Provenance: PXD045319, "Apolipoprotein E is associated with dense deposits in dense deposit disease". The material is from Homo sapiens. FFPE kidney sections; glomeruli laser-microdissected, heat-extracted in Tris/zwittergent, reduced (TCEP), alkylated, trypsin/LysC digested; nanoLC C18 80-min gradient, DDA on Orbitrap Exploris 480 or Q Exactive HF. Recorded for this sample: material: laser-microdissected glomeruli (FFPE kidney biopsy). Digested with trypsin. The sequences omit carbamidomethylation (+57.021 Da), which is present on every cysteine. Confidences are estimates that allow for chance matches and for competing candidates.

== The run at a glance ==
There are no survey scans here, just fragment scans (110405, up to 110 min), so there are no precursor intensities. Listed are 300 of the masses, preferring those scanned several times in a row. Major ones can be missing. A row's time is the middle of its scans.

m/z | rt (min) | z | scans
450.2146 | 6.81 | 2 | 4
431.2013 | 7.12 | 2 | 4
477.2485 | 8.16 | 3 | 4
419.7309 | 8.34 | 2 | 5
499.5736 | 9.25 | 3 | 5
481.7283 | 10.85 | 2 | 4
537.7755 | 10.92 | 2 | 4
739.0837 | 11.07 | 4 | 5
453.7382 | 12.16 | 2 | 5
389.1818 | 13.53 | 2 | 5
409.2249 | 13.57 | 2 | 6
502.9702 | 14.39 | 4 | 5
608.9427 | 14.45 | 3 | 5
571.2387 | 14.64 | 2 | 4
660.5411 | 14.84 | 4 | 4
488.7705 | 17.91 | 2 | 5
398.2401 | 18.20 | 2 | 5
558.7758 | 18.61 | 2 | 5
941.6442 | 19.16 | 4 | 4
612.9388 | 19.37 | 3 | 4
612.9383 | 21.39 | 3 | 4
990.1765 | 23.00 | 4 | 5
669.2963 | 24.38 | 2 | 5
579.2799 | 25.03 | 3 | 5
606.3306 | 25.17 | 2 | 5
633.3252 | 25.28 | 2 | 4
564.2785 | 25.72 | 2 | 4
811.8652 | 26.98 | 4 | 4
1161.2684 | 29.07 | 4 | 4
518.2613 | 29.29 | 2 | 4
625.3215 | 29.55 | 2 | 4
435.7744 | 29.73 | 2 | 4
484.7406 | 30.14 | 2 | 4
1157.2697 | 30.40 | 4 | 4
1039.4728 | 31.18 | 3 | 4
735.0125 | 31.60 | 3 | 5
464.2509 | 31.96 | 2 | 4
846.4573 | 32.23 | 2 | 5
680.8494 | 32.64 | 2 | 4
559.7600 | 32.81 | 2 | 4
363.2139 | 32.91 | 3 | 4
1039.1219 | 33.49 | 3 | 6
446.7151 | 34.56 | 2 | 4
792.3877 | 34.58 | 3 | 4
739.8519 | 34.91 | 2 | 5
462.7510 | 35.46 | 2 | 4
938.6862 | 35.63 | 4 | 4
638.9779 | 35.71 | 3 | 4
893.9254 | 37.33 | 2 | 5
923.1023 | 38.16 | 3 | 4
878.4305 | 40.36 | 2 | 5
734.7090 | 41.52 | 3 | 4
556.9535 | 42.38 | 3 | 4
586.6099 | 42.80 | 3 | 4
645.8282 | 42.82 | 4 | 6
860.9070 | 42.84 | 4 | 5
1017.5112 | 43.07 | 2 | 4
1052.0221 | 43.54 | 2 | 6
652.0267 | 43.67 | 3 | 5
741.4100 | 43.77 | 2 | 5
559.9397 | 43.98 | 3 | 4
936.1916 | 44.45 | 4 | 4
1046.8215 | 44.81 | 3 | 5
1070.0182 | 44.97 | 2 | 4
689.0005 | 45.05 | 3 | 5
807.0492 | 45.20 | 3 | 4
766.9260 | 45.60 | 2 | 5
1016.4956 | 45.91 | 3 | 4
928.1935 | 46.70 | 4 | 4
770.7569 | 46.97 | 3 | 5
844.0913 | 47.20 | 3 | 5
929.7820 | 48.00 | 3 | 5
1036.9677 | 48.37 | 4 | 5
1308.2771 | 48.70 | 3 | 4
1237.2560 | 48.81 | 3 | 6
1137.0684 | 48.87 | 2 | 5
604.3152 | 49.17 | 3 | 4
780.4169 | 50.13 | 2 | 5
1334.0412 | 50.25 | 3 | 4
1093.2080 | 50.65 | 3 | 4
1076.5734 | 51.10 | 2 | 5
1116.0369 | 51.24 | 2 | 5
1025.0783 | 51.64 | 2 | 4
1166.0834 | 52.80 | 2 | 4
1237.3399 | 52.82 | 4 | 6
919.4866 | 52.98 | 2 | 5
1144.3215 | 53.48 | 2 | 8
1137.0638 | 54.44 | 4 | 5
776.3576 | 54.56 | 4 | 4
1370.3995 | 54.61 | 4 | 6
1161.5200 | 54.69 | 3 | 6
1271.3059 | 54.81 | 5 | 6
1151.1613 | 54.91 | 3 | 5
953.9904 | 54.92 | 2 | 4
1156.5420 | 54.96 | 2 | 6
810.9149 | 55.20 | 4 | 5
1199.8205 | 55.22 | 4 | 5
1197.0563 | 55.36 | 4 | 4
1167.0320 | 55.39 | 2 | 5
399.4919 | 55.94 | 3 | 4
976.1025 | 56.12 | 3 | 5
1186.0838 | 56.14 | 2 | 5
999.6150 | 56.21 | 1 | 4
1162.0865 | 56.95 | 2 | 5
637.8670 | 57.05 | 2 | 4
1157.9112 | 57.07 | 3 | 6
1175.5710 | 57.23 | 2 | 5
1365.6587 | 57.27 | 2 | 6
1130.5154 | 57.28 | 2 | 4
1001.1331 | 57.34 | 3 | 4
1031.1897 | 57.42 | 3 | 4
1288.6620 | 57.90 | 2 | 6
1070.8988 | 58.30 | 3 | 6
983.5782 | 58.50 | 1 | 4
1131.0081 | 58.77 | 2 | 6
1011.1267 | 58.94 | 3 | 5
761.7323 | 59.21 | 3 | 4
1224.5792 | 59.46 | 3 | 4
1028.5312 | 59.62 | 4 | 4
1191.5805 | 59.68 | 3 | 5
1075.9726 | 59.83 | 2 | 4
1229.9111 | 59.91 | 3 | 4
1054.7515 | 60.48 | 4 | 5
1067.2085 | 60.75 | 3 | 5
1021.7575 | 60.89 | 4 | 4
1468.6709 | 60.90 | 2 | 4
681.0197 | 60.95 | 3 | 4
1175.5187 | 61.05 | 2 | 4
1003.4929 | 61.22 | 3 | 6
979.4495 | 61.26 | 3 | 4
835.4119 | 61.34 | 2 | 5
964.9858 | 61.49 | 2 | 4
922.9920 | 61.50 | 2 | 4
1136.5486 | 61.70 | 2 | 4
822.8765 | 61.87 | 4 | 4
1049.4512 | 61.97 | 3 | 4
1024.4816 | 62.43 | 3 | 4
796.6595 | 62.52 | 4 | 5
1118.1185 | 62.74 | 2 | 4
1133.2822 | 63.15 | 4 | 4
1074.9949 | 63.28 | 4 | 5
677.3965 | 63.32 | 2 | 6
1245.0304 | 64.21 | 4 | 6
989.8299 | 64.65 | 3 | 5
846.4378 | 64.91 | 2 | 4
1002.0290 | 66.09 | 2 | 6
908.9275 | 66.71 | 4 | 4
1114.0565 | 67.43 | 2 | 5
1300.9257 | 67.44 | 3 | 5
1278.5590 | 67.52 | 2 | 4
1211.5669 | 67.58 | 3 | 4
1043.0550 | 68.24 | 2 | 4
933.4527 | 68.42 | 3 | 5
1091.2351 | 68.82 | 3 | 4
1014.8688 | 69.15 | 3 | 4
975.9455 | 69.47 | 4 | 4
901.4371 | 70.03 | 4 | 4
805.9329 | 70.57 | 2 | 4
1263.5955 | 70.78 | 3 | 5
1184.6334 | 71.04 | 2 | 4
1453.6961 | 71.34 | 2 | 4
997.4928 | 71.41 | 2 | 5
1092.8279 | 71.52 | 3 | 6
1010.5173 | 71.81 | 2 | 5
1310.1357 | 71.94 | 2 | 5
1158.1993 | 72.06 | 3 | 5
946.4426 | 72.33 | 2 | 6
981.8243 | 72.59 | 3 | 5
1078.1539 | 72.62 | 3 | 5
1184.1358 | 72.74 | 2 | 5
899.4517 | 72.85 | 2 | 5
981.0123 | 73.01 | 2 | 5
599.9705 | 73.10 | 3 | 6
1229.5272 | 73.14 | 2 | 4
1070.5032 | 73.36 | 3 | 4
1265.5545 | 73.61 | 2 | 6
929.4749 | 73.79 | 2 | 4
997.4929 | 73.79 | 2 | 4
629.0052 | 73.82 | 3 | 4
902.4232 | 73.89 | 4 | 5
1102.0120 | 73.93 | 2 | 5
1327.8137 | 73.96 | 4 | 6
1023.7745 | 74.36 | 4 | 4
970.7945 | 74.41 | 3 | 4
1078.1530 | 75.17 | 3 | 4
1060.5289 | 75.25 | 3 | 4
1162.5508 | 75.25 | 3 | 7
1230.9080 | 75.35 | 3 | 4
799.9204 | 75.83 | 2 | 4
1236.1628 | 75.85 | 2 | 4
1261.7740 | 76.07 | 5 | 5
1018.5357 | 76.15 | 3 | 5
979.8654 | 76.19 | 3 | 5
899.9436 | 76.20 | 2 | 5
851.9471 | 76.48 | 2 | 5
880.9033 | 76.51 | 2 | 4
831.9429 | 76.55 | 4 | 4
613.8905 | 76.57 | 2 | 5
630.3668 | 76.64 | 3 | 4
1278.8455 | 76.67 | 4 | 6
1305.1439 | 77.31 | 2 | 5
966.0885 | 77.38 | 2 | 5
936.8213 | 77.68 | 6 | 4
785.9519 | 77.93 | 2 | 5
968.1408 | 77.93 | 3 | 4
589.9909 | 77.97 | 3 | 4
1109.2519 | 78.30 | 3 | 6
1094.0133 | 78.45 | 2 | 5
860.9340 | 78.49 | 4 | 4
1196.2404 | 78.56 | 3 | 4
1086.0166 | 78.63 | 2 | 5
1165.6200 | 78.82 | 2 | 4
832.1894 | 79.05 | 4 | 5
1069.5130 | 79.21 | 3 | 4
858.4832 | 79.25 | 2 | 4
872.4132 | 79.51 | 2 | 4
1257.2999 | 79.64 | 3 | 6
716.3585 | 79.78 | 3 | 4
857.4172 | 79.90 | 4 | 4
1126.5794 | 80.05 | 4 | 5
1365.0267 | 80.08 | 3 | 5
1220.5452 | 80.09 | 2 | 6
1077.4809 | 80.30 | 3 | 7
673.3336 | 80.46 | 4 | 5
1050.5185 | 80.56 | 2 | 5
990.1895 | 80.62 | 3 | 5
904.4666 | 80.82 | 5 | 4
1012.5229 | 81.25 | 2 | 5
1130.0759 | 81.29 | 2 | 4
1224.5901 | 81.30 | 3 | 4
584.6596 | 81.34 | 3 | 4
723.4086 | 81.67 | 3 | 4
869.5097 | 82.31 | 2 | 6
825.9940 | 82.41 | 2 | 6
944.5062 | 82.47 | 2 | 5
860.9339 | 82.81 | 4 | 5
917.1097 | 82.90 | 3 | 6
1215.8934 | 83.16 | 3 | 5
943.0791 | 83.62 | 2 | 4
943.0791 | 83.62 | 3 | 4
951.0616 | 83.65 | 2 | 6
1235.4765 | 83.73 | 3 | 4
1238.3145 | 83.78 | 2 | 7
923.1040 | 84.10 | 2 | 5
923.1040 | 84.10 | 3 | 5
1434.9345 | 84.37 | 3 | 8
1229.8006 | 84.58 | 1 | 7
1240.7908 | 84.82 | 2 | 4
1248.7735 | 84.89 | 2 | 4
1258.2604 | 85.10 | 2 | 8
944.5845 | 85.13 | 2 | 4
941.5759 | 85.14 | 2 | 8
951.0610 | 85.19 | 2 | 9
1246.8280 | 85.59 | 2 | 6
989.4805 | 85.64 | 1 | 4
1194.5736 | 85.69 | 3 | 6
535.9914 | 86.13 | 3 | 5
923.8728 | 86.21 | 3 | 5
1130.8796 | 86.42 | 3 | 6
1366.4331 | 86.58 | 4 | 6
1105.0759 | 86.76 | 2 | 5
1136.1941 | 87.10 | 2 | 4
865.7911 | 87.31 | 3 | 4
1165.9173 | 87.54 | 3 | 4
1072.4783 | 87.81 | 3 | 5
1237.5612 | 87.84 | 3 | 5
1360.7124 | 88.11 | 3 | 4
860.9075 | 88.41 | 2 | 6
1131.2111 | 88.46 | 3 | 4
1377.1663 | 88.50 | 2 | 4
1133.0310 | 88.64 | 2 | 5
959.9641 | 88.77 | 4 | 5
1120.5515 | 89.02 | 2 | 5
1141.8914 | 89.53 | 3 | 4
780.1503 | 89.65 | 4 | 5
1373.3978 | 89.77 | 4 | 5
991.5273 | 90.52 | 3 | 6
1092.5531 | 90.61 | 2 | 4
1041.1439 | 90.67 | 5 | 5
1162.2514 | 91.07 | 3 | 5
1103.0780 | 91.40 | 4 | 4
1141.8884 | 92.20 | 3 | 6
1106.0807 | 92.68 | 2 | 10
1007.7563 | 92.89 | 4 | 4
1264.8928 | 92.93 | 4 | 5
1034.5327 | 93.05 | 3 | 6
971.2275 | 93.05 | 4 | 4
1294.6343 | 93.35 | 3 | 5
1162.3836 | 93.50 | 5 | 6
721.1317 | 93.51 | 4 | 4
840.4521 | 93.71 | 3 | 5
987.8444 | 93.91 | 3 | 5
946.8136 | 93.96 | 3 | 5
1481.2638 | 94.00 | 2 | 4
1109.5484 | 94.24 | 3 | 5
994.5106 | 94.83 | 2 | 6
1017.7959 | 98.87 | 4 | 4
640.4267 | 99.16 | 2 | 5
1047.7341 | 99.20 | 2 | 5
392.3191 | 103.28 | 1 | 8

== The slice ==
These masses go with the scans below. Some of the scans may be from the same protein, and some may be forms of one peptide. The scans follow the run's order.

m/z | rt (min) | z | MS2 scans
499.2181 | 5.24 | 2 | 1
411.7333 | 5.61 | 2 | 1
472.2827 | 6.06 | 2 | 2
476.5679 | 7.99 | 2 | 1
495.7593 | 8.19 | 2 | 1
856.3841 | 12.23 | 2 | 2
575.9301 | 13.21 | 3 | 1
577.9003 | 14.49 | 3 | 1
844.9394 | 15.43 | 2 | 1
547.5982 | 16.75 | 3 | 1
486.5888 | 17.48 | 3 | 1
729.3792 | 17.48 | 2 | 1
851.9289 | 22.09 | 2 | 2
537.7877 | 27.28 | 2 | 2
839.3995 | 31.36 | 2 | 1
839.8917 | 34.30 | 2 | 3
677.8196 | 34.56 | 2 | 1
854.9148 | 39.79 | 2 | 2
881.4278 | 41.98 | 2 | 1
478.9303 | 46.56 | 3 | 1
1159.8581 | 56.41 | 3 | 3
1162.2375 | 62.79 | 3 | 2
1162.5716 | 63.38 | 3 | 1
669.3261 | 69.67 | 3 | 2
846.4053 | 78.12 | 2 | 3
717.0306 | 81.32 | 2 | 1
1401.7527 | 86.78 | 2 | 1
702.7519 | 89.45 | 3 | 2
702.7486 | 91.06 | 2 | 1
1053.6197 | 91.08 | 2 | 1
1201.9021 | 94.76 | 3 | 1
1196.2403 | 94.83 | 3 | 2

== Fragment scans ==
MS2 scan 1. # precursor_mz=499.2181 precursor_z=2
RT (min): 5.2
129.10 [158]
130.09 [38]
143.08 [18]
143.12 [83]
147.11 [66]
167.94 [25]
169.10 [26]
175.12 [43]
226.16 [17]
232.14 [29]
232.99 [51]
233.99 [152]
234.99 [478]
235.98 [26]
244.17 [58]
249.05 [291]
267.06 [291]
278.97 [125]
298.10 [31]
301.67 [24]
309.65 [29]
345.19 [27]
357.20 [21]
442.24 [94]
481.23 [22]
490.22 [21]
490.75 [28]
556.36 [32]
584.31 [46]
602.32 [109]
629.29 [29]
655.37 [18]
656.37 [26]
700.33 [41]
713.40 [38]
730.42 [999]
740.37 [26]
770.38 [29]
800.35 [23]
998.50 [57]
Match: CHAANPN[Deamidated]GR - 25% or CHAAN[Deamidated]PNGR - 5%
The fragments leave the site open.
Protein: Fibrinogen beta chain (FGB, P02675), if the peptide is right
Identified fragments (top candidate):
175.12	y(1)
232.14	y(2)
298.10	b(2)
490.22	p-18(2+)
629.29	y(6)
700.33	y(7)

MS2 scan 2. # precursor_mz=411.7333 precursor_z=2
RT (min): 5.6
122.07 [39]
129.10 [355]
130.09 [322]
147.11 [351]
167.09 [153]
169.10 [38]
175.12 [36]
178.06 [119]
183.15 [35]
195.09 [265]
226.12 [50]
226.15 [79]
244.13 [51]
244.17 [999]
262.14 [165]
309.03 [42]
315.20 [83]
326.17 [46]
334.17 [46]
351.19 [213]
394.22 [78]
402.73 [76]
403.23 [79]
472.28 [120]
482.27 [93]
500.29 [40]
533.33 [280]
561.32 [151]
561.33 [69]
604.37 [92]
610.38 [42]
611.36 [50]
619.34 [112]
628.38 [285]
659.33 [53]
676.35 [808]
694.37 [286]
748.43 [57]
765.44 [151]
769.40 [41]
Match: GHRPLDK - 99%
Protein: Fibrinogen beta chain (FGB, P02675)
Identified fragments:
129.10	y(1)-18
130.09	y(1)-17
147.11	y(1)
167.09	a(2)
195.09	b(2)
244.13	y(2)-18
262.14	y(2)
326.17	internal PLD
334.17	b(3)-17
351.19	b(3)
402.73	p-18(2+)
403.23	p-18(2+)+i
472.28	y(4)
482.27	internal RPLD
533.33	a(5)
561.32	b(5)
628.38	y(5)
659.33	b(6)-17
676.35	b(6)
765.44	y(6)

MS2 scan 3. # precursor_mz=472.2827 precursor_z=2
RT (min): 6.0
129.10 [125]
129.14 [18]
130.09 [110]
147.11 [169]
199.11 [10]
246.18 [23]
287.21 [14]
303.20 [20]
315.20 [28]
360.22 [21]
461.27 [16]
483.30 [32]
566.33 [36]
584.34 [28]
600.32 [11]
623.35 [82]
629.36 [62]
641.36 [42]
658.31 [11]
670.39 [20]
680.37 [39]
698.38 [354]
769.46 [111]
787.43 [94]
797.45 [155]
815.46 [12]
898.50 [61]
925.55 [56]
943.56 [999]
Match: [Dimethyl]-KSAPATGGVK - 65% or K[Dimethyl]SAPATGGVK - 20%
The fragments leave the site open.
Protein: Histone H3.1 (H3C1, P68431) (or a close relative)
Identified fragments (top candidate):
129.10	y(1)-18
129.14	a(1)
130.09	y(1)-17
147.11	y(1)
246.18	y(2)
287.21	a(3)
303.20	y(3)
315.20	b(3)
360.22	y(4)
461.27	y(5)
483.30	b(5)
566.33	b(6)-18
584.34	b(6)
623.35	b(7)-18
629.36	y(7)
641.36	b(7)
670.39	a(8)
680.37	b(8)-18
698.38	b(8)
769.46	a(9)
787.43	y(9)
797.45	b(9)
943.56	p

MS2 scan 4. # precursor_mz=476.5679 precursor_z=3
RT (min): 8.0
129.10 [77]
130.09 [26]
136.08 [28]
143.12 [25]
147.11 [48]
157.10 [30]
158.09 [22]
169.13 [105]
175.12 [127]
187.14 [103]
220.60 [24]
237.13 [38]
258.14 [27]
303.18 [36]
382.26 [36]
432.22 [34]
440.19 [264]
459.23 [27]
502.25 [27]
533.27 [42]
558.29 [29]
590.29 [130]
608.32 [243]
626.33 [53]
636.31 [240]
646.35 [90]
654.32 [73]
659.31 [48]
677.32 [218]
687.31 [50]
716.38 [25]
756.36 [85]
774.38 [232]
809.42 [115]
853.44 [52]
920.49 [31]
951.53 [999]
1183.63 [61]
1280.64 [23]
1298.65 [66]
Match: EDGRPVPSGTQ[Deamidated]QR - 90% or EDGRPVPSGTQQ[Deamidated]R - 10%
The fragments leave the site open.
Protein: Basement membrane-specific heparan sulfate proteoglycan core protein (HSPG2, P98160)
Identified fragments (top candidate):
158.09	y(1)-17
175.12	y(1)
220.60	b(4)-18(2+)
303.18	y(2)
432.22	y(3)
440.19	b(4)-18
533.27	y(4)
590.29	y(5)
626.33	a(6)
636.31	b(6)-18
654.32	b(6)
659.31	y(6)-18
677.32	y(6)
756.36	y(7)-18
774.38	y(7)
1183.63	y(11)
1280.64	y(12)-18
1298.65	y(12)

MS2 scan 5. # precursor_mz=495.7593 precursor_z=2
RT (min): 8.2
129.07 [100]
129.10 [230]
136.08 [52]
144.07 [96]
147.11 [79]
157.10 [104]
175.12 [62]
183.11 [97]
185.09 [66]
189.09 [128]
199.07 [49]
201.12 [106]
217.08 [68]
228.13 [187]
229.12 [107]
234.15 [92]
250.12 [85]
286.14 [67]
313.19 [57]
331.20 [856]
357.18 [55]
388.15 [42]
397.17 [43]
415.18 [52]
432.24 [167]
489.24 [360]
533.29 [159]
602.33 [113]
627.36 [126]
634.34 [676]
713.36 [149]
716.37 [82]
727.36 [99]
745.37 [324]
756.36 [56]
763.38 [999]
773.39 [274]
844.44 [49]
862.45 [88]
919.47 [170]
Match: AGVETTTPSK - 99%
Protein: Immunoglobulin lambda constant 2 (IGLC2, P0DOY2) (or a close relative)
Identified fragments:
129.07	b(2)
129.10	y(1)-18
147.11	y(1)
157.10	internal GV
185.09	internal PS
201.12	internal VE-28
228.13	b(3)
229.12	internal VE
234.15	y(2)
286.14	internal GVE
313.19	y(3)-18
331.20	y(3)
357.18	b(4)
432.24	y(4)
533.29	y(5)
634.34	y(6)
745.37	y(7)-18
763.38	y(7)
844.44	y(8)-18
862.45	y(8)
919.47	y(9)

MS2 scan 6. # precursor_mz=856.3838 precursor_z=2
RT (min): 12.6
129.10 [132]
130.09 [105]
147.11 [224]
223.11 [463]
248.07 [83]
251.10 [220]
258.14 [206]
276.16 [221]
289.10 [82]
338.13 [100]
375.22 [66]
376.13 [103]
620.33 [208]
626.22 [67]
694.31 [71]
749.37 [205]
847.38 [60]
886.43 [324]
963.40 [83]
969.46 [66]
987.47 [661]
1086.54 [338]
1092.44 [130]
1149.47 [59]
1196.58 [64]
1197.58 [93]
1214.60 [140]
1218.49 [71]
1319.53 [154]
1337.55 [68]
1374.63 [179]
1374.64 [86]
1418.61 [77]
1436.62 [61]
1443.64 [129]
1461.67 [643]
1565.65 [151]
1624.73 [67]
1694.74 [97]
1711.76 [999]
Match: SYSCQVTHEGSTVEK - 99%
Protein: Immunoglobulin lambda constant 2 (IGLC2, P0DOY2) (or a close relative)
Identified fragments:
129.10	y(1)-18
130.09	y(1)-17
147.11	y(1)
223.11	a(2)
248.07	internal SC
251.10	b(2)
258.14	y(2)-18
276.16	y(2)
289.10	internal CQ
338.13	b(3)
375.22	y(3)
376.13	internal SCQ
620.33	y(6)
626.22	b(5)
749.37	y(7)
847.38	p-18(2+)
886.43	y(8)
963.40	b(8)
969.46	y(9)-18
987.47	y(9)
1086.54	y(10)
1092.44	b(9)
1149.47	b(10)
1197.58	y(11)-17
1214.60	y(11)
1218.49	b(11)-18
1319.53	b(12)-18
1337.55	b(12)
1374.63	y(12)
1418.61	b(13)-18
1436.62	b(13)
1443.64	y(13)-18
1461.67	y(13)
1565.65	b(14)
1624.73	y(14)
1711.76	p

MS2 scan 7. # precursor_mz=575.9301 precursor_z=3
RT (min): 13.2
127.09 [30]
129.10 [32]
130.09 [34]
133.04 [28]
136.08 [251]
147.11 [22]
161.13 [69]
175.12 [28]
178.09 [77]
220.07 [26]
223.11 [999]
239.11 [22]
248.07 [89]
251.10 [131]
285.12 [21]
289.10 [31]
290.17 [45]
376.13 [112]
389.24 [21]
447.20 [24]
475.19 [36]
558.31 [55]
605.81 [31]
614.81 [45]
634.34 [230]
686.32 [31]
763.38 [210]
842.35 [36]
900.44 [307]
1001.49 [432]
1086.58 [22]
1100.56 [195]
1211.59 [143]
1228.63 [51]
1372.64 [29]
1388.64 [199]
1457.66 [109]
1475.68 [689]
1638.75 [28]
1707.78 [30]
Compared with scan 6, the neutral mass is about 14.02 Da heavier. Shared peaks include scan 6's b(2) and y(1). Shifted by that mass: that scan's y(2) to 290.17, y(3) to 389.24, y(6) to 634.34, y(7) to 763.38, y(8) to 900.44.
Match: SYSCQVTHEGSTVE[Methyl]K - 90%
Protein: Immunoglobulin lambda constant 2 (IGLC2, P0DOY2) (or a close relative)
Identified fragments:
129.10	y(1)-18
130.09	y(1)-17
133.04	imm C(cam)
136.08	imm Y
147.11	y(1)
220.07	internal SC-28
223.11	a(2)
239.11	internal TH
248.07	internal SC
251.10	b(2)
289.10	internal CQ
290.17	y(2)
376.13	internal SCQ
389.24	y(3)
475.19	internal SCQV
605.81	y(11)-18(2+)
614.81	y(11)(2+)
634.34	y(6)
686.32	y(12)-17(2+)
763.38	y(7)
900.44	y(8)
1001.49	y(9)
1100.56	y(10)
1211.59	y(11)-17
1228.63	y(11)
1388.64	y(12)
1457.66	y(13)-18
1475.68	y(13)
1638.75	y(14)

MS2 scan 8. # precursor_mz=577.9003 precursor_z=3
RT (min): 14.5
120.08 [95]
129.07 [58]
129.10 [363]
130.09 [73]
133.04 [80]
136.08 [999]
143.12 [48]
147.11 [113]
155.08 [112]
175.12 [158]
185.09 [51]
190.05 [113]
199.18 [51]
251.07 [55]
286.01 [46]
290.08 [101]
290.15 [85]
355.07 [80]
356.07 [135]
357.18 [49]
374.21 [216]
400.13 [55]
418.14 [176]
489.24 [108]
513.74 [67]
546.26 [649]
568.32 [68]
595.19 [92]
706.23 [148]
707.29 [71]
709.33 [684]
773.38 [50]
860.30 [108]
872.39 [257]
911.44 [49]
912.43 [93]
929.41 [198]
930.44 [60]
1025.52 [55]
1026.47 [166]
Match: CEQCQPGYYGDAQR - 99%
Protein: Basement membrane-specific heparan sulfate proteoglycan core protein (HSPG2, P98160)
Identified fragments:
133.04	a(1)
136.08	imm Y
155.08	internal PG
175.12	y(1)
290.08	b(2)
374.21	y(3)
400.13	b(3)-18
418.14	b(3)
489.24	y(4)
513.74	y(9)(2+)
546.26	y(5)
706.23	b(5)
709.33	y(6)
860.30	b(7)
872.39	y(7)
929.41	y(8)
1026.47	y(9)

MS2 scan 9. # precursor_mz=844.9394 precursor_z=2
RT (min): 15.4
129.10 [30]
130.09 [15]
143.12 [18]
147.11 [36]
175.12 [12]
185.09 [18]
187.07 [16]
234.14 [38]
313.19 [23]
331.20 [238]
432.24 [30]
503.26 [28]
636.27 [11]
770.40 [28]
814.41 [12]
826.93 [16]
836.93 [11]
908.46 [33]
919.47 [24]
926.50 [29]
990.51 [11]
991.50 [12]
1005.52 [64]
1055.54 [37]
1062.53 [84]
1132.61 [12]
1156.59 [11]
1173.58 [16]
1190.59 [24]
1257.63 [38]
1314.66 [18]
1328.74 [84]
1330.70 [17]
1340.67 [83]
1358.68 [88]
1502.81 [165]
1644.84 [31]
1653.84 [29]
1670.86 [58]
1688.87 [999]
Against scan 5, this peptide measures about 698.36 Da heavier. Recurring here: scan 5's y(1), y(2), y(3), y(4) and y(9). Moved by the same mass: that scan's b(3) to 926.50 (b(10) here), b(4) to 1055.54 (b(11) here).
Match: ADSSPVK[Methyl]AGVETTTPSK - 90%
Protein: Immunoglobulin lambda constant 2 (IGLC2, P0DOY2) (or a close relative)
Identified fragments:
129.10	y(1)-18
130.09	y(1)-17
147.11	y(1)
187.07	b(2)
234.14	y(2)
313.19	y(3)-18
331.20	y(3)
432.24	y(4)
770.40	b(8)
919.47	y(9)
926.50	b(10)
990.51	y(10)
1055.54	b(11)
1132.61	y(11)
1156.59	b(12)
1257.63	b(13)
1328.74	y(13)
1340.67	b(14)-18
1358.68	b(14)
1502.81	y(15)
1688.87	p

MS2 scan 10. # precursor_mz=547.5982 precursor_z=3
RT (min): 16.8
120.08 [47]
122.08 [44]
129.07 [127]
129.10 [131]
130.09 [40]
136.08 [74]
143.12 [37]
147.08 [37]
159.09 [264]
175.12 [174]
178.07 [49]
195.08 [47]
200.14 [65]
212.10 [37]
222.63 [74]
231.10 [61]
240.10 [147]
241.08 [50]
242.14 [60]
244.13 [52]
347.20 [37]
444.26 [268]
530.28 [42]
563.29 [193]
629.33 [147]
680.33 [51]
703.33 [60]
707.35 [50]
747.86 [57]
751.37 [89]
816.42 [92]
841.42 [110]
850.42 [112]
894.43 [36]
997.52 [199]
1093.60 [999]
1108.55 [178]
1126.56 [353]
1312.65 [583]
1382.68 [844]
Match: EQ[Deamidated]AWQRPDGQPATR - 65% or EQAWQ[Deamidated]RPDGQPATR - 5%
The fragments leave the site open.
Protein: Basement membrane-specific heparan sulfate proteoglycan core protein (HSPG2, P98160), if the peptide is right
Identified fragments (top candidate):
159.09	imm W
175.12	y(1)
222.63	y(4)(2+)
231.10	a(2)
241.08	b(2)-18
347.20	y(3)
444.26	y(4)
563.29	y(10)(2+)
629.33	y(6)
747.86	y(13)-17(2+)
841.42	y(8)
997.52	y(9)
1108.55	y(10)-17
1382.68	y(12)

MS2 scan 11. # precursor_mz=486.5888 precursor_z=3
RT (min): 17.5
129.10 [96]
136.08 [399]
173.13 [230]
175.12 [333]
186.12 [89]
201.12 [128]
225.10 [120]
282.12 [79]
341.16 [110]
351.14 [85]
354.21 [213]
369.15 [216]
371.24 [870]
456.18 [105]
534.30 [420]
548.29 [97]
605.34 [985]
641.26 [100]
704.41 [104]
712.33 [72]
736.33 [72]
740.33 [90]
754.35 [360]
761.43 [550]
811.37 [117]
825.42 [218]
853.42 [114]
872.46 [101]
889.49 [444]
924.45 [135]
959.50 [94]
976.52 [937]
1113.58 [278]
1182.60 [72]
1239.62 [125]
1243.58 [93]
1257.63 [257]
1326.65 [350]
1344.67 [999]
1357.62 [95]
Match: LSGSHSQGVAYPVR - 99%
Protein: Basement membrane-specific heparan sulfate proteoglycan core protein (HSPG2, P98160)
Identified fragments:
136.08	imm Y
173.13	a(2)
175.12	y(1)
186.12	y(3)(2+)
201.12	b(2)
225.10	internal SH
282.12	internal GSH
354.21	y(3)-17
369.15	internal SGSH
371.24	y(3)
534.30	y(4)
548.29	y(10)-18(2+)
605.34	y(5)
704.41	y(6)
736.33	b(8)-18
754.35	b(8)
761.43	y(7)
825.42	a(9)
853.42	b(9)
872.46	y(8)-17
889.49	y(8)
924.45	b(10)
959.50	y(9)-17
976.52	y(9)
1113.58	y(10)
1182.60	y(11)-18
1239.62	y(12)-18
1257.63	y(12)
1326.65	y(13)-18
1344.67	y(13)

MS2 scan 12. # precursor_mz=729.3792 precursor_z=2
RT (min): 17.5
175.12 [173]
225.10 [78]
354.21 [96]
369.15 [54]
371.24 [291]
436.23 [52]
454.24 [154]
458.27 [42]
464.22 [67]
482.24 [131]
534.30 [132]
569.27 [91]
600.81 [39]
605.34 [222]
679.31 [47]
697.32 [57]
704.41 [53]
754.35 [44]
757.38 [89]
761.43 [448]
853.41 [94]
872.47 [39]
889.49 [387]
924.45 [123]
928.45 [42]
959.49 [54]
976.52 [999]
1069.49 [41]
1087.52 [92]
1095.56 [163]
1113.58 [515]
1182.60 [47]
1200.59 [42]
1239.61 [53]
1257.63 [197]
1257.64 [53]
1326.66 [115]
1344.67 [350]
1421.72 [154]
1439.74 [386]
Same neutral mass as scan 11, in a different charge state and at about the same time. Recurring here: scan 11's y(5), y(6), y(7), y(8), y(9), y(10), y(12) and y(13).
Match: LSGSHSQGVAYPVR - 99%
Protein: Basement membrane-specific heparan sulfate proteoglycan core protein (HSPG2, P98160)
Identified fragments:
175.12	y(1)
225.10	internal SH
354.21	y(3)-17
369.15	internal SGSH
371.24	y(3)
454.24	a(5)
464.22	b(5)-18
482.24	b(5)
534.30	y(4)
569.27	b(6)
600.81	y(11)(2+)
605.34	y(5)
679.31	b(7)-18
697.32	b(7)
704.41	y(6)
754.35	b(8)
761.43	y(7)
853.41	b(9)
872.47	y(8)-17
889.49	y(8)
924.45	b(10)
959.49	y(9)-17
976.52	y(9)
1087.52	b(11)
1095.56	y(10)-18
1113.58	y(10)
1182.60	y(11)-18
1257.63	y(12)
1326.66	y(13)-18
1344.67	y(13)

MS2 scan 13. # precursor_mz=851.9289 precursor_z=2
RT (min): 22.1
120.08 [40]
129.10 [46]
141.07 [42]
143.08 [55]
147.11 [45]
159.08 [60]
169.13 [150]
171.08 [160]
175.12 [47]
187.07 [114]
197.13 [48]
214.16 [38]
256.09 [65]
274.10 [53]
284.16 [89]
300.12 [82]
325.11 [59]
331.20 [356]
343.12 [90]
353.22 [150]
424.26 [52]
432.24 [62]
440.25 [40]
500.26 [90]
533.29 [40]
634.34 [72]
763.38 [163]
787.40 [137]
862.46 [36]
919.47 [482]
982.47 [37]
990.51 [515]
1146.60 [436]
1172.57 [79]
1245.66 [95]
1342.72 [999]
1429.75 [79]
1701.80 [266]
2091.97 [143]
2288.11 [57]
Relative to scan 9, the neutral mass is about 13.98 Da heavier. Recurring here: that scan's b(2), y(1), y(3), y(4), y(9) and y(10). Shifted by that mass: that scan's y(11) to 1146.60, y(13) to 1342.72.
Match: ADSSPVK[Formyl]AGVETTTPSK - 90%
Protein: Immunoglobulin lambda constant 2 (IGLC2, P0DOY2) (or a close relative)
Identified fragments:
129.10	y(1)-18
147.11	y(1)
159.08	a(2)
169.13	internal PV-28
187.07	b(2)
197.13	internal PV
256.09	b(3)-18
274.10	b(3)
284.16	internal SPV
331.20	y(3)
343.12	b(4)-18
353.22	internal PVK[Formyl]
424.26	internal PVK[Formyl]A
432.24	y(4)
440.25	internal SPVK[Formyl]
533.29	y(5)
634.34	y(6)
763.38	y(7)
862.46	y(8)
919.47	y(9)
990.51	y(10)
1146.60	y(11)
1245.66	y(12)
1342.72	y(13)
1429.75	y(14)

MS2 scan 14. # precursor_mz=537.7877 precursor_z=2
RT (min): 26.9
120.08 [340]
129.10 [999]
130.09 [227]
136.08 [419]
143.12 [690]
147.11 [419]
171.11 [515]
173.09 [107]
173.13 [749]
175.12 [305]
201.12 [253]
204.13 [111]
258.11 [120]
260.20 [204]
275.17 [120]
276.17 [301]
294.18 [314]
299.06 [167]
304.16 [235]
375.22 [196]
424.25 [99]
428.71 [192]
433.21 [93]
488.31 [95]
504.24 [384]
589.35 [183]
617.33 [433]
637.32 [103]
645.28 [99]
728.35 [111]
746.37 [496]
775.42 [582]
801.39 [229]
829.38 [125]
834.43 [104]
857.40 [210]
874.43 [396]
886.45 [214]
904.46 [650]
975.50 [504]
Match: VAEGQ[Deamidated]TLDLK - 98%
Protein: Basement membrane-specific heparan sulfate proteoglycan core protein (HSPG2, P98160)
Identified fragments:
129.10	y(1)-18
130.09	y(1)-17
143.12	a(2)
147.11	y(1)
171.11	b(2)
258.11	internal AEG
260.20	y(2)
375.22	y(3)
488.31	y(4)
589.35	y(5)
775.42	y(7)
886.45	y(8)-18
904.46	y(8)
975.50	y(9)

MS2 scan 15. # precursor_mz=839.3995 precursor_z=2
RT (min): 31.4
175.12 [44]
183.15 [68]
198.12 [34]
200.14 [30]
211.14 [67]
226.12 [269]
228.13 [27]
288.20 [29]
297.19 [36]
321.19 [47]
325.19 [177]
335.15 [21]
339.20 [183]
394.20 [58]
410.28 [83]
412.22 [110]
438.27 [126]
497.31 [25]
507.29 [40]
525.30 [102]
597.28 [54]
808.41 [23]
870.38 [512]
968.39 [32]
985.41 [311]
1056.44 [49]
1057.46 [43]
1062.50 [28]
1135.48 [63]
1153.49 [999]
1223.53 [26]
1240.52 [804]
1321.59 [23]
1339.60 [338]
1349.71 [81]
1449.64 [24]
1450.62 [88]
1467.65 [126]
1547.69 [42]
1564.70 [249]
Match: LPQVSPADSGEYVCR - 99%
Protein: Basement membrane-specific heparan sulfate proteoglycan core protein (HSPG2, P98160)
Identified fragments:
175.12	y(1)
183.15	a(2)
198.12	internal PQ-28
200.14	internal QV-28
211.14	b(2)
226.12	internal PQ
228.13	internal QV
321.19	b(3)-18
325.19	internal PQV
335.15	y(2)
339.20	b(3)
410.28	a(4)
412.22	internal PQVS
438.27	b(4)
497.31	a(5)
507.29	b(5)-18
525.30	b(5)
597.28	y(4)
870.38	y(7)
985.41	y(8)
1056.44	y(9)
1135.48	y(10)-18
1153.49	y(10)
1240.52	y(11)
1321.59	y(12)-18
1339.60	y(12)
1449.64	y(13)-18
1450.62	y(13)-17
1467.65	y(13)
1547.69	y(14)-17
1564.70	y(14)

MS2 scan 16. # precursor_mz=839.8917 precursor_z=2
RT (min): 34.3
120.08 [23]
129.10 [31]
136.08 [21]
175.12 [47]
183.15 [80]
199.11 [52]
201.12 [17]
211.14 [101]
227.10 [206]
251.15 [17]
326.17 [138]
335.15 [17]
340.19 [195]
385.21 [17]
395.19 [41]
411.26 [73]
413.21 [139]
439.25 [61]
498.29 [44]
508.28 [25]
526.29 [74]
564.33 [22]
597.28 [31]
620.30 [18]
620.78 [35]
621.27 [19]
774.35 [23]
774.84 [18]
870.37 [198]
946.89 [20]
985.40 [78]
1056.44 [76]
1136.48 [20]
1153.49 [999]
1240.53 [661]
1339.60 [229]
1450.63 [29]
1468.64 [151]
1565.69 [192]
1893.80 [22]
Relative to scan 15, the neutral mass is about 0.98 Da heavier. Recurring here: that scan's y(2), y(4), y(7), y(8), y(9), y(10), y(11) and y(12). Moved by the same mass: scan 15's b(3) to 340.19, b(4) to 439.25, b(5) to 526.29, y(13) to 1468.64, y(14) to 1565.69.
Match: LPQ[Deamidated]VSPADSGEYVCR - 99%
Protein: Basement membrane-specific heparan sulfate proteoglycan core protein (HSPG2, P98160)
Identified fragments:
136.08	imm Y
175.12	y(1)
183.15	a(2)
199.11	internal PQ[Deamidated]-28
211.14	b(2)
227.10	internal PQ[Deamidated]
326.17	internal PQ[Deamidated]V
335.15	y(2)
340.19	b(3)
411.26	a(4)
413.21	internal PQ[Deamidated]VS
439.25	b(4)
498.29	a(5)
508.28	b(5)-18
526.29	b(5)
597.28	y(4)
774.35	y(14)-18(2+)
774.84	y(14)-17(2+)
870.37	y(7)
985.40	y(8)
1056.44	y(9)
1136.48	y(10)-17
1153.49	y(10)
1240.53	y(11)
1339.60	y(12)
1450.63	y(13)-18
1468.64	y(13)
1565.69	y(14)

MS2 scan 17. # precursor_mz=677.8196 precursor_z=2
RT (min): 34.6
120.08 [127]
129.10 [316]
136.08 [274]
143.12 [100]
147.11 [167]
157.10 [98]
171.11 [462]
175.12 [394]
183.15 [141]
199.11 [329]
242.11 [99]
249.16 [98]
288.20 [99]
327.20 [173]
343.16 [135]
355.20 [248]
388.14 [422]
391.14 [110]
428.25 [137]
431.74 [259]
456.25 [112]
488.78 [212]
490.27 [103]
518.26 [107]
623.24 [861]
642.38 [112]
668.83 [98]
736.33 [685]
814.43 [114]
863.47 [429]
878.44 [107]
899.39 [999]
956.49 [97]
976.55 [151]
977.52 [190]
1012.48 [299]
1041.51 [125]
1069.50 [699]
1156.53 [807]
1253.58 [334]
Match: no reliable match

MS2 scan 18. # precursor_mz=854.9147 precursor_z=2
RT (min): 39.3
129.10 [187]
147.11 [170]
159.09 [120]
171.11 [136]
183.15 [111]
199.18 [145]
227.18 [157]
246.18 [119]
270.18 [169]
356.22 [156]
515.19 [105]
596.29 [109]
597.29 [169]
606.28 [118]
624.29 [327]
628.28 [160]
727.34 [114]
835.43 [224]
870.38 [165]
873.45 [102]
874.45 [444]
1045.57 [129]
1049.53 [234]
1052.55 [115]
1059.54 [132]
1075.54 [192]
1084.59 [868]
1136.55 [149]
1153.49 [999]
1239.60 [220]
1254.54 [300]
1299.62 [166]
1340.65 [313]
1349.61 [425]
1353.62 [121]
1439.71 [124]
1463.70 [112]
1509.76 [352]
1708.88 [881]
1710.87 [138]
Match: LLQ[Deamidated]VTPADSGEYVCR - 90%
Protein: Basement membrane-specific heparan sulfate proteoglycan core protein (HSPG2, P98160)
Identified fragments:
199.18	a(2)
227.18	b(2)
356.22	b(3)
870.38	y(7)
1153.49	y(10)
1254.54	y(11)
1353.62	y(12)

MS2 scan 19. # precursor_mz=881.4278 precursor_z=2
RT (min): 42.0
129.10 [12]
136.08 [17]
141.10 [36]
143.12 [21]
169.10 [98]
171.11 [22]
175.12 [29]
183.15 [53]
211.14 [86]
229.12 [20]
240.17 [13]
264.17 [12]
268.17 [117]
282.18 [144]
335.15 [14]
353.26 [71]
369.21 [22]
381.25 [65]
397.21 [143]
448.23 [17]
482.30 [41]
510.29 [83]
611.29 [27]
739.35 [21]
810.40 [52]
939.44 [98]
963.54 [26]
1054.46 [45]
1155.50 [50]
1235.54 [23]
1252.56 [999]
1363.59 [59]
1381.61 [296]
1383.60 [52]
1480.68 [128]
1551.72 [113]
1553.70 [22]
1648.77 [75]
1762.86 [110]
Match: LPAVEPTDQ[Deamidated]AQYLCR - 99%
Protein: Basement membrane-specific heparan sulfate proteoglycan core protein (HSPG2, P98160)
Identified fragments:
136.08	imm Y
141.10	internal PA-28
143.12	internal AV-28
169.10	internal PA
171.11	internal AV
175.12	y(1)
183.15	a(2)
211.14	b(2)
229.12	internal VE
264.17	b(3)-18
268.17	internal PAV
282.18	b(3)
335.15	y(2)
353.26	a(4)
381.25	b(4)
397.21	internal PAVE
448.23	y(3)
482.30	a(5)
510.29	b(5)
611.29	y(4)
739.35	y(5)
810.40	y(6)
939.44	y(7)
1054.46	y(8)
1155.50	y(9)
1235.54	y(10)-17
1252.56	y(10)
1363.59	y(11)-18
1381.61	y(11)
1480.68	y(12)
1551.72	y(13)
1648.77	y(14)

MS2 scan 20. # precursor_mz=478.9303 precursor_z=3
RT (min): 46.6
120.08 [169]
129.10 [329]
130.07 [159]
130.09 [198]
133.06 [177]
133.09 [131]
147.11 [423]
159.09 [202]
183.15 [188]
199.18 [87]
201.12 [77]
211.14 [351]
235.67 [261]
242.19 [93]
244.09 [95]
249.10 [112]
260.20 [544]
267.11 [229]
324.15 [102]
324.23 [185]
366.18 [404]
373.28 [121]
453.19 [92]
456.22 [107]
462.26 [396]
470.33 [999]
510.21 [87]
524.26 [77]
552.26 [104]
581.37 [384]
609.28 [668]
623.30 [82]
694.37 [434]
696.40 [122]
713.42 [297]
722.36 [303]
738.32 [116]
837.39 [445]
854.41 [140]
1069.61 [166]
Match: VEHWGLDQPLLK - 99%
Protein: HLA class II histocompatibility antigen, DP alpha 1 chain (HLA-DPA1, P20036)
Identified fragments:
129.10	y(1)-18
130.09	y(1)-17
147.11	y(1)
159.09	imm W
183.15	internal PL-28
201.12	a(2)
211.14	internal PL
235.67	y(4)(2+)
242.19	y(2)-18
244.09	internal DQ
249.10	internal EH-18
260.20	y(2)
267.11	internal EH
324.15	internal HW
324.23	internal PLL
366.18	b(3)
373.28	y(3)
470.33	y(4)
510.21	internal EHWG
524.26	a(4)
552.26	b(4)
609.28	b(5)
694.37	a(6)
696.40	y(6)-17
713.42	y(6)
722.36	b(6)
837.39	b(7)
1069.61	y(9)

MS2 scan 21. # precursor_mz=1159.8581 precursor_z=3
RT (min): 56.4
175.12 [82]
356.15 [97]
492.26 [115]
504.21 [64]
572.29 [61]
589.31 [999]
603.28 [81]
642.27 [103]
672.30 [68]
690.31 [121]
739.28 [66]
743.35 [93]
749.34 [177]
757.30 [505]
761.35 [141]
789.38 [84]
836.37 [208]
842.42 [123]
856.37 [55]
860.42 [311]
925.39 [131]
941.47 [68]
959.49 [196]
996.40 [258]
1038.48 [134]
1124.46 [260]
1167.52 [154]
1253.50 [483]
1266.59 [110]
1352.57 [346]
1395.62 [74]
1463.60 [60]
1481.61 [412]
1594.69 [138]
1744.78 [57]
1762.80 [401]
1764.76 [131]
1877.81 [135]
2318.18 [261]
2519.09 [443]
Match: VSGISMDVAVPEETGQDPALEVEQCSCPPGYR - 99%
Protein: Basement membrane-specific heparan sulfate proteoglycan core protein (HSPG2, P98160)
Identified fragments:
175.12	y(1)
356.15	internal PEE
492.26	y(4)
572.29	y(5)-17
589.31	y(5)
642.27	internal PEETGQ
672.30	b(7)-18
690.31	b(7)
749.34	y(6)
789.38	b(8)
836.37	y(7)
842.42	b(9)-18
860.42	b(9)
941.47	b(10)-18
959.49	b(10)
996.40	y(8)
1124.46	y(9)
1253.50	y(10)
1352.57	y(11)
1463.60	y(12)-18
1481.61	y(12)
1594.69	y(13)
1744.78	y(15)-18
1762.80	y(15)
1877.81	y(16)
2519.09	y(22)

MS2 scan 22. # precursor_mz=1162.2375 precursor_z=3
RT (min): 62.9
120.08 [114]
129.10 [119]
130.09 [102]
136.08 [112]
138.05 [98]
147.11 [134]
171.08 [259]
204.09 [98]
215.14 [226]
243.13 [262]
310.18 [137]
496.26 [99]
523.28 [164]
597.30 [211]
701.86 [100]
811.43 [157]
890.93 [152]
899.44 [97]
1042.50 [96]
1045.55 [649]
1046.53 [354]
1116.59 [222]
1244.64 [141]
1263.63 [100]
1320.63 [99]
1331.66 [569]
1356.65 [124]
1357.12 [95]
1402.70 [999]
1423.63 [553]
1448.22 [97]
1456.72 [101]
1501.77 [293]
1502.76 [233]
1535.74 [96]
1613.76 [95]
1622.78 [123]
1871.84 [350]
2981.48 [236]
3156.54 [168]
Match: IESSSASLANGHTLDLNCLVASQAPHTITWYK - 90%
Protein: Basement membrane-specific heparan sulfate proteoglycan core protein (HSPG2, P98160)
Identified fragments:
129.10	y(1)-18
130.09	y(1)-17
136.08	imm Y
147.11	y(1)
215.14	a(2)
243.13	b(2)
310.18	y(2)
496.26	y(3)
523.28	y(8)(2+)
597.30	y(4)
701.86	y(12)(2+)
811.43	y(6)
1045.55	y(8)
1116.59	y(9)
1244.64	y(10)
1331.66	y(11)
1402.70	y(12)
1501.77	y(13)
2981.48	y(27)

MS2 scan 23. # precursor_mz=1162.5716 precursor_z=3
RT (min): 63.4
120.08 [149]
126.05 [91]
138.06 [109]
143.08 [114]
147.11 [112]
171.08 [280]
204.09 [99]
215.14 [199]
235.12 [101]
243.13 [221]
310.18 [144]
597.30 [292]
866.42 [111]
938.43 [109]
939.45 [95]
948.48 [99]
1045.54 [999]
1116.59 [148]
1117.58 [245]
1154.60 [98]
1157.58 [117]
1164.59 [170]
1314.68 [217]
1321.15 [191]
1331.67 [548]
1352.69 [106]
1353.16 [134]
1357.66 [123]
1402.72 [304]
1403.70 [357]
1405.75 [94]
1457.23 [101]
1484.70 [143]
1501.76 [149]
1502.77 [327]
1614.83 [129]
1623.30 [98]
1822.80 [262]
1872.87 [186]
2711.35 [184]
Relative to scan 22, this peptide measures about 1.00 Da heavier. Recurring here: scan 22's y(1), y(2), y(4), y(8), y(9), y(11), y(12) and y(13).
Match: IESSSASLAN[Deamidated]GHTLDLNCLVASQAPHTITWYK - 85%
Protein: Basement membrane-specific heparan sulfate proteoglycan core protein (HSPG2, P98160)
Identified fragments:
147.11	y(1)
215.14	a(2)
235.12	internal PH
243.13	b(2)
310.18	y(2)
597.30	y(4)
948.48	y(7)
1045.54	y(8)
1116.59	y(9)
1157.58	y(20)-17(2+)
1331.67	y(11)
1402.72	y(12)
1403.70	y(25)-18(2+)
1484.70	b(15)
1501.76	y(13)
2711.35	y(24)

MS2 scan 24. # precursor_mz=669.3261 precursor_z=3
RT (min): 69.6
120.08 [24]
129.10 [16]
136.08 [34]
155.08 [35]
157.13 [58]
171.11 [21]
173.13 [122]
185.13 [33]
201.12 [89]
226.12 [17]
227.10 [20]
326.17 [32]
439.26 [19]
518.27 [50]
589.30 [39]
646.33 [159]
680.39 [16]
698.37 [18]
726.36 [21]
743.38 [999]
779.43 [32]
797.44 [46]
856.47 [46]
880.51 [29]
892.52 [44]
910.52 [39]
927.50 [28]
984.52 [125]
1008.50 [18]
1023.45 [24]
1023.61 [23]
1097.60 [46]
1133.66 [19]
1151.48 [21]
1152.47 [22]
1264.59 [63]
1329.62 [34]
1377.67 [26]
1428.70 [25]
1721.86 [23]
Match: no reliable match

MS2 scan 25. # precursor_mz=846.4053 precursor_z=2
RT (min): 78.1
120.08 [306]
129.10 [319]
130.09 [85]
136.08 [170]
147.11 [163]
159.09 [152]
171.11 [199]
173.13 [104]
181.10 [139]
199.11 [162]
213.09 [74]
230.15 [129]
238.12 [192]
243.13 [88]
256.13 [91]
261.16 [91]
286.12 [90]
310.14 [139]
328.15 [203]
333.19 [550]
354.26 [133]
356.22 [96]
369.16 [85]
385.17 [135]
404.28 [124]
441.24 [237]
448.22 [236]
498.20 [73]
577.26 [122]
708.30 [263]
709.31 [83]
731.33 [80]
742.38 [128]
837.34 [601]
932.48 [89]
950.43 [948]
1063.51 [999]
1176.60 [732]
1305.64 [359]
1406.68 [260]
Match: MGPTELLIEMEDWK - 99%
Protein: Fibrinogen beta chain (FGB, P02675)
Identified fragments:
129.10	y(1)-18
130.09	y(1)-17
147.11	y(1)
159.09	imm W
171.11	internal PT-28
181.10	internal PT-18
199.11	internal PT
238.12	internal GPT-18
243.13	internal EL
256.13	internal GPT
286.12	b(3)
310.14	internal PTE-18
328.15	internal PTE
333.19	y(2)
356.22	internal ELL
369.16	b(4)-18
385.17	internal GPTE
441.24	internal PTEL
448.22	y(3)
498.20	b(5)-18
577.26	y(4)
708.30	y(5)
742.38	b(7)
837.34	y(6)
950.43	y(7)
1063.51	y(8)
1176.60	y(9)
1305.64	y(10)
1406.68	y(11)

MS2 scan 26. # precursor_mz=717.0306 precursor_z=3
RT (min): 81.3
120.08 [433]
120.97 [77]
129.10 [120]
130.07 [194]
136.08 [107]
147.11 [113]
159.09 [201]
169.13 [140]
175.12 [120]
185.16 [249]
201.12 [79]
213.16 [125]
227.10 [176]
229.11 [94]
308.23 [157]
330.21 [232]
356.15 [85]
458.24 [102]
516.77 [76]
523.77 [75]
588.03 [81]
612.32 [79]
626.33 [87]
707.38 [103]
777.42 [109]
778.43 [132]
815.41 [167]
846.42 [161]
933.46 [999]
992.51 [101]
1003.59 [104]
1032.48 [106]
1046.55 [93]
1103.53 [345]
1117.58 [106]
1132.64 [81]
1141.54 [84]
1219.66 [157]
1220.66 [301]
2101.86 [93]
Match: FLVHDSFWALPEQFLGN[Deamidated]K - 50% or FLVHDSFWALPEQ[Deamidated]FLGNK - 40%
The fragments leave the site open.
Protein: Basement membrane-specific heparan sulfate proteoglycan core protein (HSPG2, P98160)
Identified fragments (top candidate):
120.08	imm F
129.10	y(1)-18
147.11	y(1)
159.09	imm W
185.16	internal LV-28
213.16	internal LV
227.10	internal PE
458.24	y(8)-18(2+)
523.77	y(9)(2+)
612.32	b(5)
707.38	y(6)
846.42	b(7)
933.46	y(8)
992.51	y(17)-18(2+)
1032.48	b(8)
1046.55	y(9)
1103.53	b(9)
1117.58	y(10)

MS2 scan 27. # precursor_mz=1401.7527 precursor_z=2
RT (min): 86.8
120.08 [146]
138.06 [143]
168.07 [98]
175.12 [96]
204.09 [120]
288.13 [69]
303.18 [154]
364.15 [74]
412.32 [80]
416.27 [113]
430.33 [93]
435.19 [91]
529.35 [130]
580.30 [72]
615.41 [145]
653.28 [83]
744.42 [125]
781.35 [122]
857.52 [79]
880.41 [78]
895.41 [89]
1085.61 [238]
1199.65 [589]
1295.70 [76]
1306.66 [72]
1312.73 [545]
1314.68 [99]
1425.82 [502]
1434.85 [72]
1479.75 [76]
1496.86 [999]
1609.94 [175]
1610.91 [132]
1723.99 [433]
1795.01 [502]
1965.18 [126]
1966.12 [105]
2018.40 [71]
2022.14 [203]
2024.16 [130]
Match: AFSFEAQGGLANIAILNNNLNTLIQR - 99%
Protein: HLA class II histocompatibility antigen, DP alpha 1 chain (HLA-DPA1, P20036)
Identified fragments:
120.08	imm F
175.12	y(1)
288.13	b(3)-18
303.18	y(2)
364.15	internal SFE
416.27	y(3)
435.19	internal SFEA
529.35	y(4)
653.28	b(6)
744.42	y(6)
781.35	b(7)
857.52	y(7)
895.41	b(9)
1085.61	y(9)
1199.65	y(10)
1295.70	y(11)-17
1306.66	b(13)
1312.73	y(11)
1425.82	y(12)
1496.86	y(13)
1609.94	y(14)
1723.99	y(15)
1795.01	y(16)
2022.14	y(19)

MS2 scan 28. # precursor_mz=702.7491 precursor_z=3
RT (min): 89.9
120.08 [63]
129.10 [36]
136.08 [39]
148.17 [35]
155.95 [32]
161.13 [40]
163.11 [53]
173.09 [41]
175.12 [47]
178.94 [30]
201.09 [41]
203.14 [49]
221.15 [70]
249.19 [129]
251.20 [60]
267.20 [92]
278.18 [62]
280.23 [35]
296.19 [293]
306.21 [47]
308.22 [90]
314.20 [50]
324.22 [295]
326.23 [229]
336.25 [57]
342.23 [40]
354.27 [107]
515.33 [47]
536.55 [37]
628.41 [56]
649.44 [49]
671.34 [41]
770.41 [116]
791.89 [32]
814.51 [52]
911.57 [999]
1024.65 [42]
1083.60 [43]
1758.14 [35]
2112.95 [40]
Match: AQ[Deamidated]ASAQLVIQALPSVLINIR - 85%
Protein: Basement membrane-specific heparan sulfate proteoglycan core protein (HSPG2, P98160)
Identified fragments:
173.09	a(2)
175.12	y(1)
201.09	b(2)
515.33	y(4)
628.41	y(5)
671.34	b(7)
770.41	b(8)
814.51	y(7)
911.57	y(8)
1024.65	y(9)

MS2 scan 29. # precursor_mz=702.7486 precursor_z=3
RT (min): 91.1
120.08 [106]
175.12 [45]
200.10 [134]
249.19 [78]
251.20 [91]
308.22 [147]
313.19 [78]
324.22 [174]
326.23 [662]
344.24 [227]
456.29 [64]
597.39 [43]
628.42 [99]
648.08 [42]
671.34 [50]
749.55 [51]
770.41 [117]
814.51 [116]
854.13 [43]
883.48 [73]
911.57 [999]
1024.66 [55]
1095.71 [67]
The same precursor as scan 28. A modification may sit on another residue here, which would move the fragments between the two sites. Recurring here: that scan's b(7), b(8), y(1), y(5), y(7), y(8) and y(9).
Match: AQASAQ[Deamidated]LVIQALPSVLINIR - 90%
Protein: Basement membrane-specific heparan sulfate proteoglycan core protein (HSPG2, P98160)
Identified fragments:
175.12	y(1)
200.10	b(2)
313.19	internal IQA
456.29	y(8)(2+)
628.42	y(5)
671.34	b(7)
770.41	b(8)
814.51	y(7)
883.48	b(9)
911.57	y(8)
1024.66	y(9)
1095.71	y(10)

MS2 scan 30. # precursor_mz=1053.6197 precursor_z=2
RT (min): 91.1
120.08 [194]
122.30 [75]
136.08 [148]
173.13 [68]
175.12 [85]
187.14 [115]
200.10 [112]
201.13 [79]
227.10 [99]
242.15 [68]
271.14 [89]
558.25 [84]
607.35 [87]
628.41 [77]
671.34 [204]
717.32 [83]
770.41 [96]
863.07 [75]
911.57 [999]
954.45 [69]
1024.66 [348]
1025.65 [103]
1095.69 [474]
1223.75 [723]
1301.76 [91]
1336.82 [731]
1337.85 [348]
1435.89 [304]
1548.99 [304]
Same neutral mass as scan 28, in a different charge state. A modification may sit on another residue here, which would move the fragments between the two sites. Recurring here: that scan's b(7), b(8), y(1), y(5), y(8) and y(9).
Match: AQASAQ[Deamidated]LVIQALPSVLINIR - 90%
Protein: Basement membrane-specific heparan sulfate proteoglycan core protein (HSPG2, P98160)
Identified fragments:
175.12	y(1)
200.10	b(2)
242.15	internal IQ
271.14	b(3)
558.25	b(6)
628.41	y(5)
671.34	b(7)
770.41	b(8)
911.57	y(8)
1024.66	y(9)
1095.69	y(10)
1223.75	y(11)
1336.82	y(12)
1435.89	y(13)
1548.99	y(14)

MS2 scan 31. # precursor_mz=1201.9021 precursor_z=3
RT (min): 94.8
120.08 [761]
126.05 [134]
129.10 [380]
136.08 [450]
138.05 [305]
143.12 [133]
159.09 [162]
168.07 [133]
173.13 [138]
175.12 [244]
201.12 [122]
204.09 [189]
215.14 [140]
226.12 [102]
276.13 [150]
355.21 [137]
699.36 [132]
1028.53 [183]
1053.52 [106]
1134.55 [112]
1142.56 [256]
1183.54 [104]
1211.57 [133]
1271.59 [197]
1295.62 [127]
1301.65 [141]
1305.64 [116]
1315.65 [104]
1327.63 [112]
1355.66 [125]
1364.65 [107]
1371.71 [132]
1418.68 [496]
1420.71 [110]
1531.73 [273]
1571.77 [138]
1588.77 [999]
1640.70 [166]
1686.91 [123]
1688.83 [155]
Match: FQSSAVM[Oxidation]ALQEACEAYLVGLFEDTNLCAIHAK picked at isotope +1 - 60% or FQSSAVM[Oxidation]ALQ[Deamidated]EACEAYLVGLFEDTNLCAIHAK - 20%
Protein: Histone H3.1 (H3C1, P68431), if the peptide is right
Identified fragments (top candidate):
120.08	imm F
129.10	y(1)-18
136.08	imm Y
201.12	y(2)-17
276.13	b(2)
355.21	y(3)
699.36	y(6)
1142.56	y(10)
1271.59	y(11)
1418.68	y(12)
1531.73	y(13)
1571.77	y(14)-17
1588.77	y(14)

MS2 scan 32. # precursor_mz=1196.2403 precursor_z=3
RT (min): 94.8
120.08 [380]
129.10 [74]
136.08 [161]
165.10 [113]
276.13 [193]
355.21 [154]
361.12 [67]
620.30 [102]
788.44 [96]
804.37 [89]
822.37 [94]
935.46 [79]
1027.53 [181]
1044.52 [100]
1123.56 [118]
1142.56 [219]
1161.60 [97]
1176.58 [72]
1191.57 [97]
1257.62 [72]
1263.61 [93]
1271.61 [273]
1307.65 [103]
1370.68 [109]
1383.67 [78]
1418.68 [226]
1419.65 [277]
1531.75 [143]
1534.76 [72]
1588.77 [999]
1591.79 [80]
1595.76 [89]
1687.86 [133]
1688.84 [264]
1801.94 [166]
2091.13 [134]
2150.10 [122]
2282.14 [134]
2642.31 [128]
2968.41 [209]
Match: FQSSAVMALQEACEAYLVGLFEDTNLCAIHAK - 90%
Protein: Histone H3.1 (H3C1, P68431)
Identified fragments:
120.08	imm F
129.10	y(1)-18
136.08	imm Y
276.13	b(2)
355.21	y(3)
361.12	internal EAC
620.30	b(6)
804.37	b(8)-18
822.37	b(8)
935.46	b(9)
1027.53	y(9)
1142.56	y(10)
1263.61	b(12)
1271.61	y(11)
1418.68	y(12)
1531.75	y(13)
1588.77	y(14)
1687.86	y(15)

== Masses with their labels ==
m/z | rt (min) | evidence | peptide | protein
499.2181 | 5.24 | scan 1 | CHAANPN[Deamidated]GR (only a guess) | FGB, if the peptide is right
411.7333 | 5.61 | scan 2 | GHRPLDK | FGB
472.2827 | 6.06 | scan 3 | [Dimethyl]-KSAPATGGVK (site uncertain) | H3C1 (or a close relative)
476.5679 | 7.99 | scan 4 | EDGRPVPSGTQ[Deamidated]QR (site uncertain) | HSPG2
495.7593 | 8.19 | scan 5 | AGVETTTPSK | IGLC2 (or a close relative)
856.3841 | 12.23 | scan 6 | SYSCQVTHEGSTVEK | IGLC2 (or a close relative)
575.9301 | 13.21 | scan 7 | SYSCQVTHEGSTVE[Methyl]K | IGLC2 (or a close relative)
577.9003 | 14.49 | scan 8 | CEQCQPGYYGDAQR | HSPG2
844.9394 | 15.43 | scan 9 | ADSSPVK[Methyl]AGVETTTPSK | IGLC2 (or a close relative)
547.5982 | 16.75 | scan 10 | EQ[Deamidated]AWQRPDGQPATR (uncertain) | HSPG2, if the peptide is right
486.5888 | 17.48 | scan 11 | LSGSHSQGVAYPVR | HSPG2
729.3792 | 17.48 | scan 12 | LSGSHSQGVAYPVR | HSPG2
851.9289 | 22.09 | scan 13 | ADSSPVK[Formyl]AGVETTTPSK | IGLC2 (or a close relative)
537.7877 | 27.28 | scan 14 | VAEGQ[Deamidated]TLDLK | HSPG2
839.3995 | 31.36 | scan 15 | LPQVSPADSGEYVCR | HSPG2
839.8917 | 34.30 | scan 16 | LPQ[Deamidated]VSPADSGEYVCR | HSPG2
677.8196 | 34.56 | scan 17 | unlabelled | -
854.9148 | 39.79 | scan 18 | LLQ[Deamidated]VTPADSGEYVCR | HSPG2
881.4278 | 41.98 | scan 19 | LPAVEPTDQ[Deamidated]AQYLCR | HSPG2
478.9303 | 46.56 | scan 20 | VEHWGLDQPLLK | HLA-DPA1
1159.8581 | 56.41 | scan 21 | VSGISMDVAVPEETGQDPALEVEQCSCPPGYR | HSPG2
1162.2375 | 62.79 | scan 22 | IESSSASLANGHTLDLNCLVASQAPHTITWYK | HSPG2
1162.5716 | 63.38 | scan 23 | IESSSASLAN[Deamidated]GHTLDLNCLVASQAPHTITWYK | HSPG2
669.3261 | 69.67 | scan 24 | unlabelled | -
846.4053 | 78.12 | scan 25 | MGPTELLIEMEDWK | FGB
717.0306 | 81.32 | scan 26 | FLVHDSFWALPEQFLGN[Deamidated]K (site uncertain) | HSPG2
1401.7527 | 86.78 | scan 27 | AFSFEAQGGLANIAILNNNLNTLIQR | HLA-DPA1
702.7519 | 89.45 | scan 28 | AQ[Deamidated]ASAQLVIQALPSVLINIR | HSPG2
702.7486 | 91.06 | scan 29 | AQASAQ[Deamidated]LVIQALPSVLINIR | HSPG2
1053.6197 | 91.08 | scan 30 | AQASAQ[Deamidated]LVIQALPSVLINIR | HSPG2
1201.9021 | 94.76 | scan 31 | FQSSAVM[Oxidation]ALQEACEAYLVGLFEDTNLCAIHAK picked at isotope +1 (uncertain) | H3C1, if the peptide is right
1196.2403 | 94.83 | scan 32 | FQSSAVMALQEACEAYLVGLFEDTNLCAIHAK | H3C1

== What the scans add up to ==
- Scans 2 and 25: 2 peptides of Fibrinogen beta chain (FGB, P02675). These scans cover residues 45-51 and 335-348 of its 491 residues. Scan 1 may belong here too.
- Scans 3 and 32: 2 peptides of Histone H3.1 (H3C1, P68431). These scans cover residues 28-37 and 85-116 of its 136 residues. 1 of the peptides could also come from a close relative. Scan 31 may belong here too.
- Scans 4, 8, 11, 12, 14, 15, 16, 18, 19, 21, 22, 23, 26, 28, 29 and 30: 11 peptides of Basement membrane-specific heparan sulfate proteoglycan core protein (HSPG2, P98160). These scans cover residues 589-606, 1102-1133, 1187-1200, 1713-1725, 1920-1934, 2104-2118, 2490-2504, 2524-2569, 2838-2847 and 3475-3494 of its 4391 residues. Scan 10 may belong here too.
- Scans 5, 6, 7, 9 and 13: 3 peptides of Immunoglobulin lambda constant 2 (IGLC2, P0DOY2). These scans cover residues 44-60 and 84-98 of its 106 residues. Each could also come from a close relative.
- Scans 20 and 27: 2 peptides of HLA class II histocompatibility antigen, DP alpha 1 chain (HLA-DPA1, P20036). These scans cover residues 82-107 and 196-207 of its 260 residues.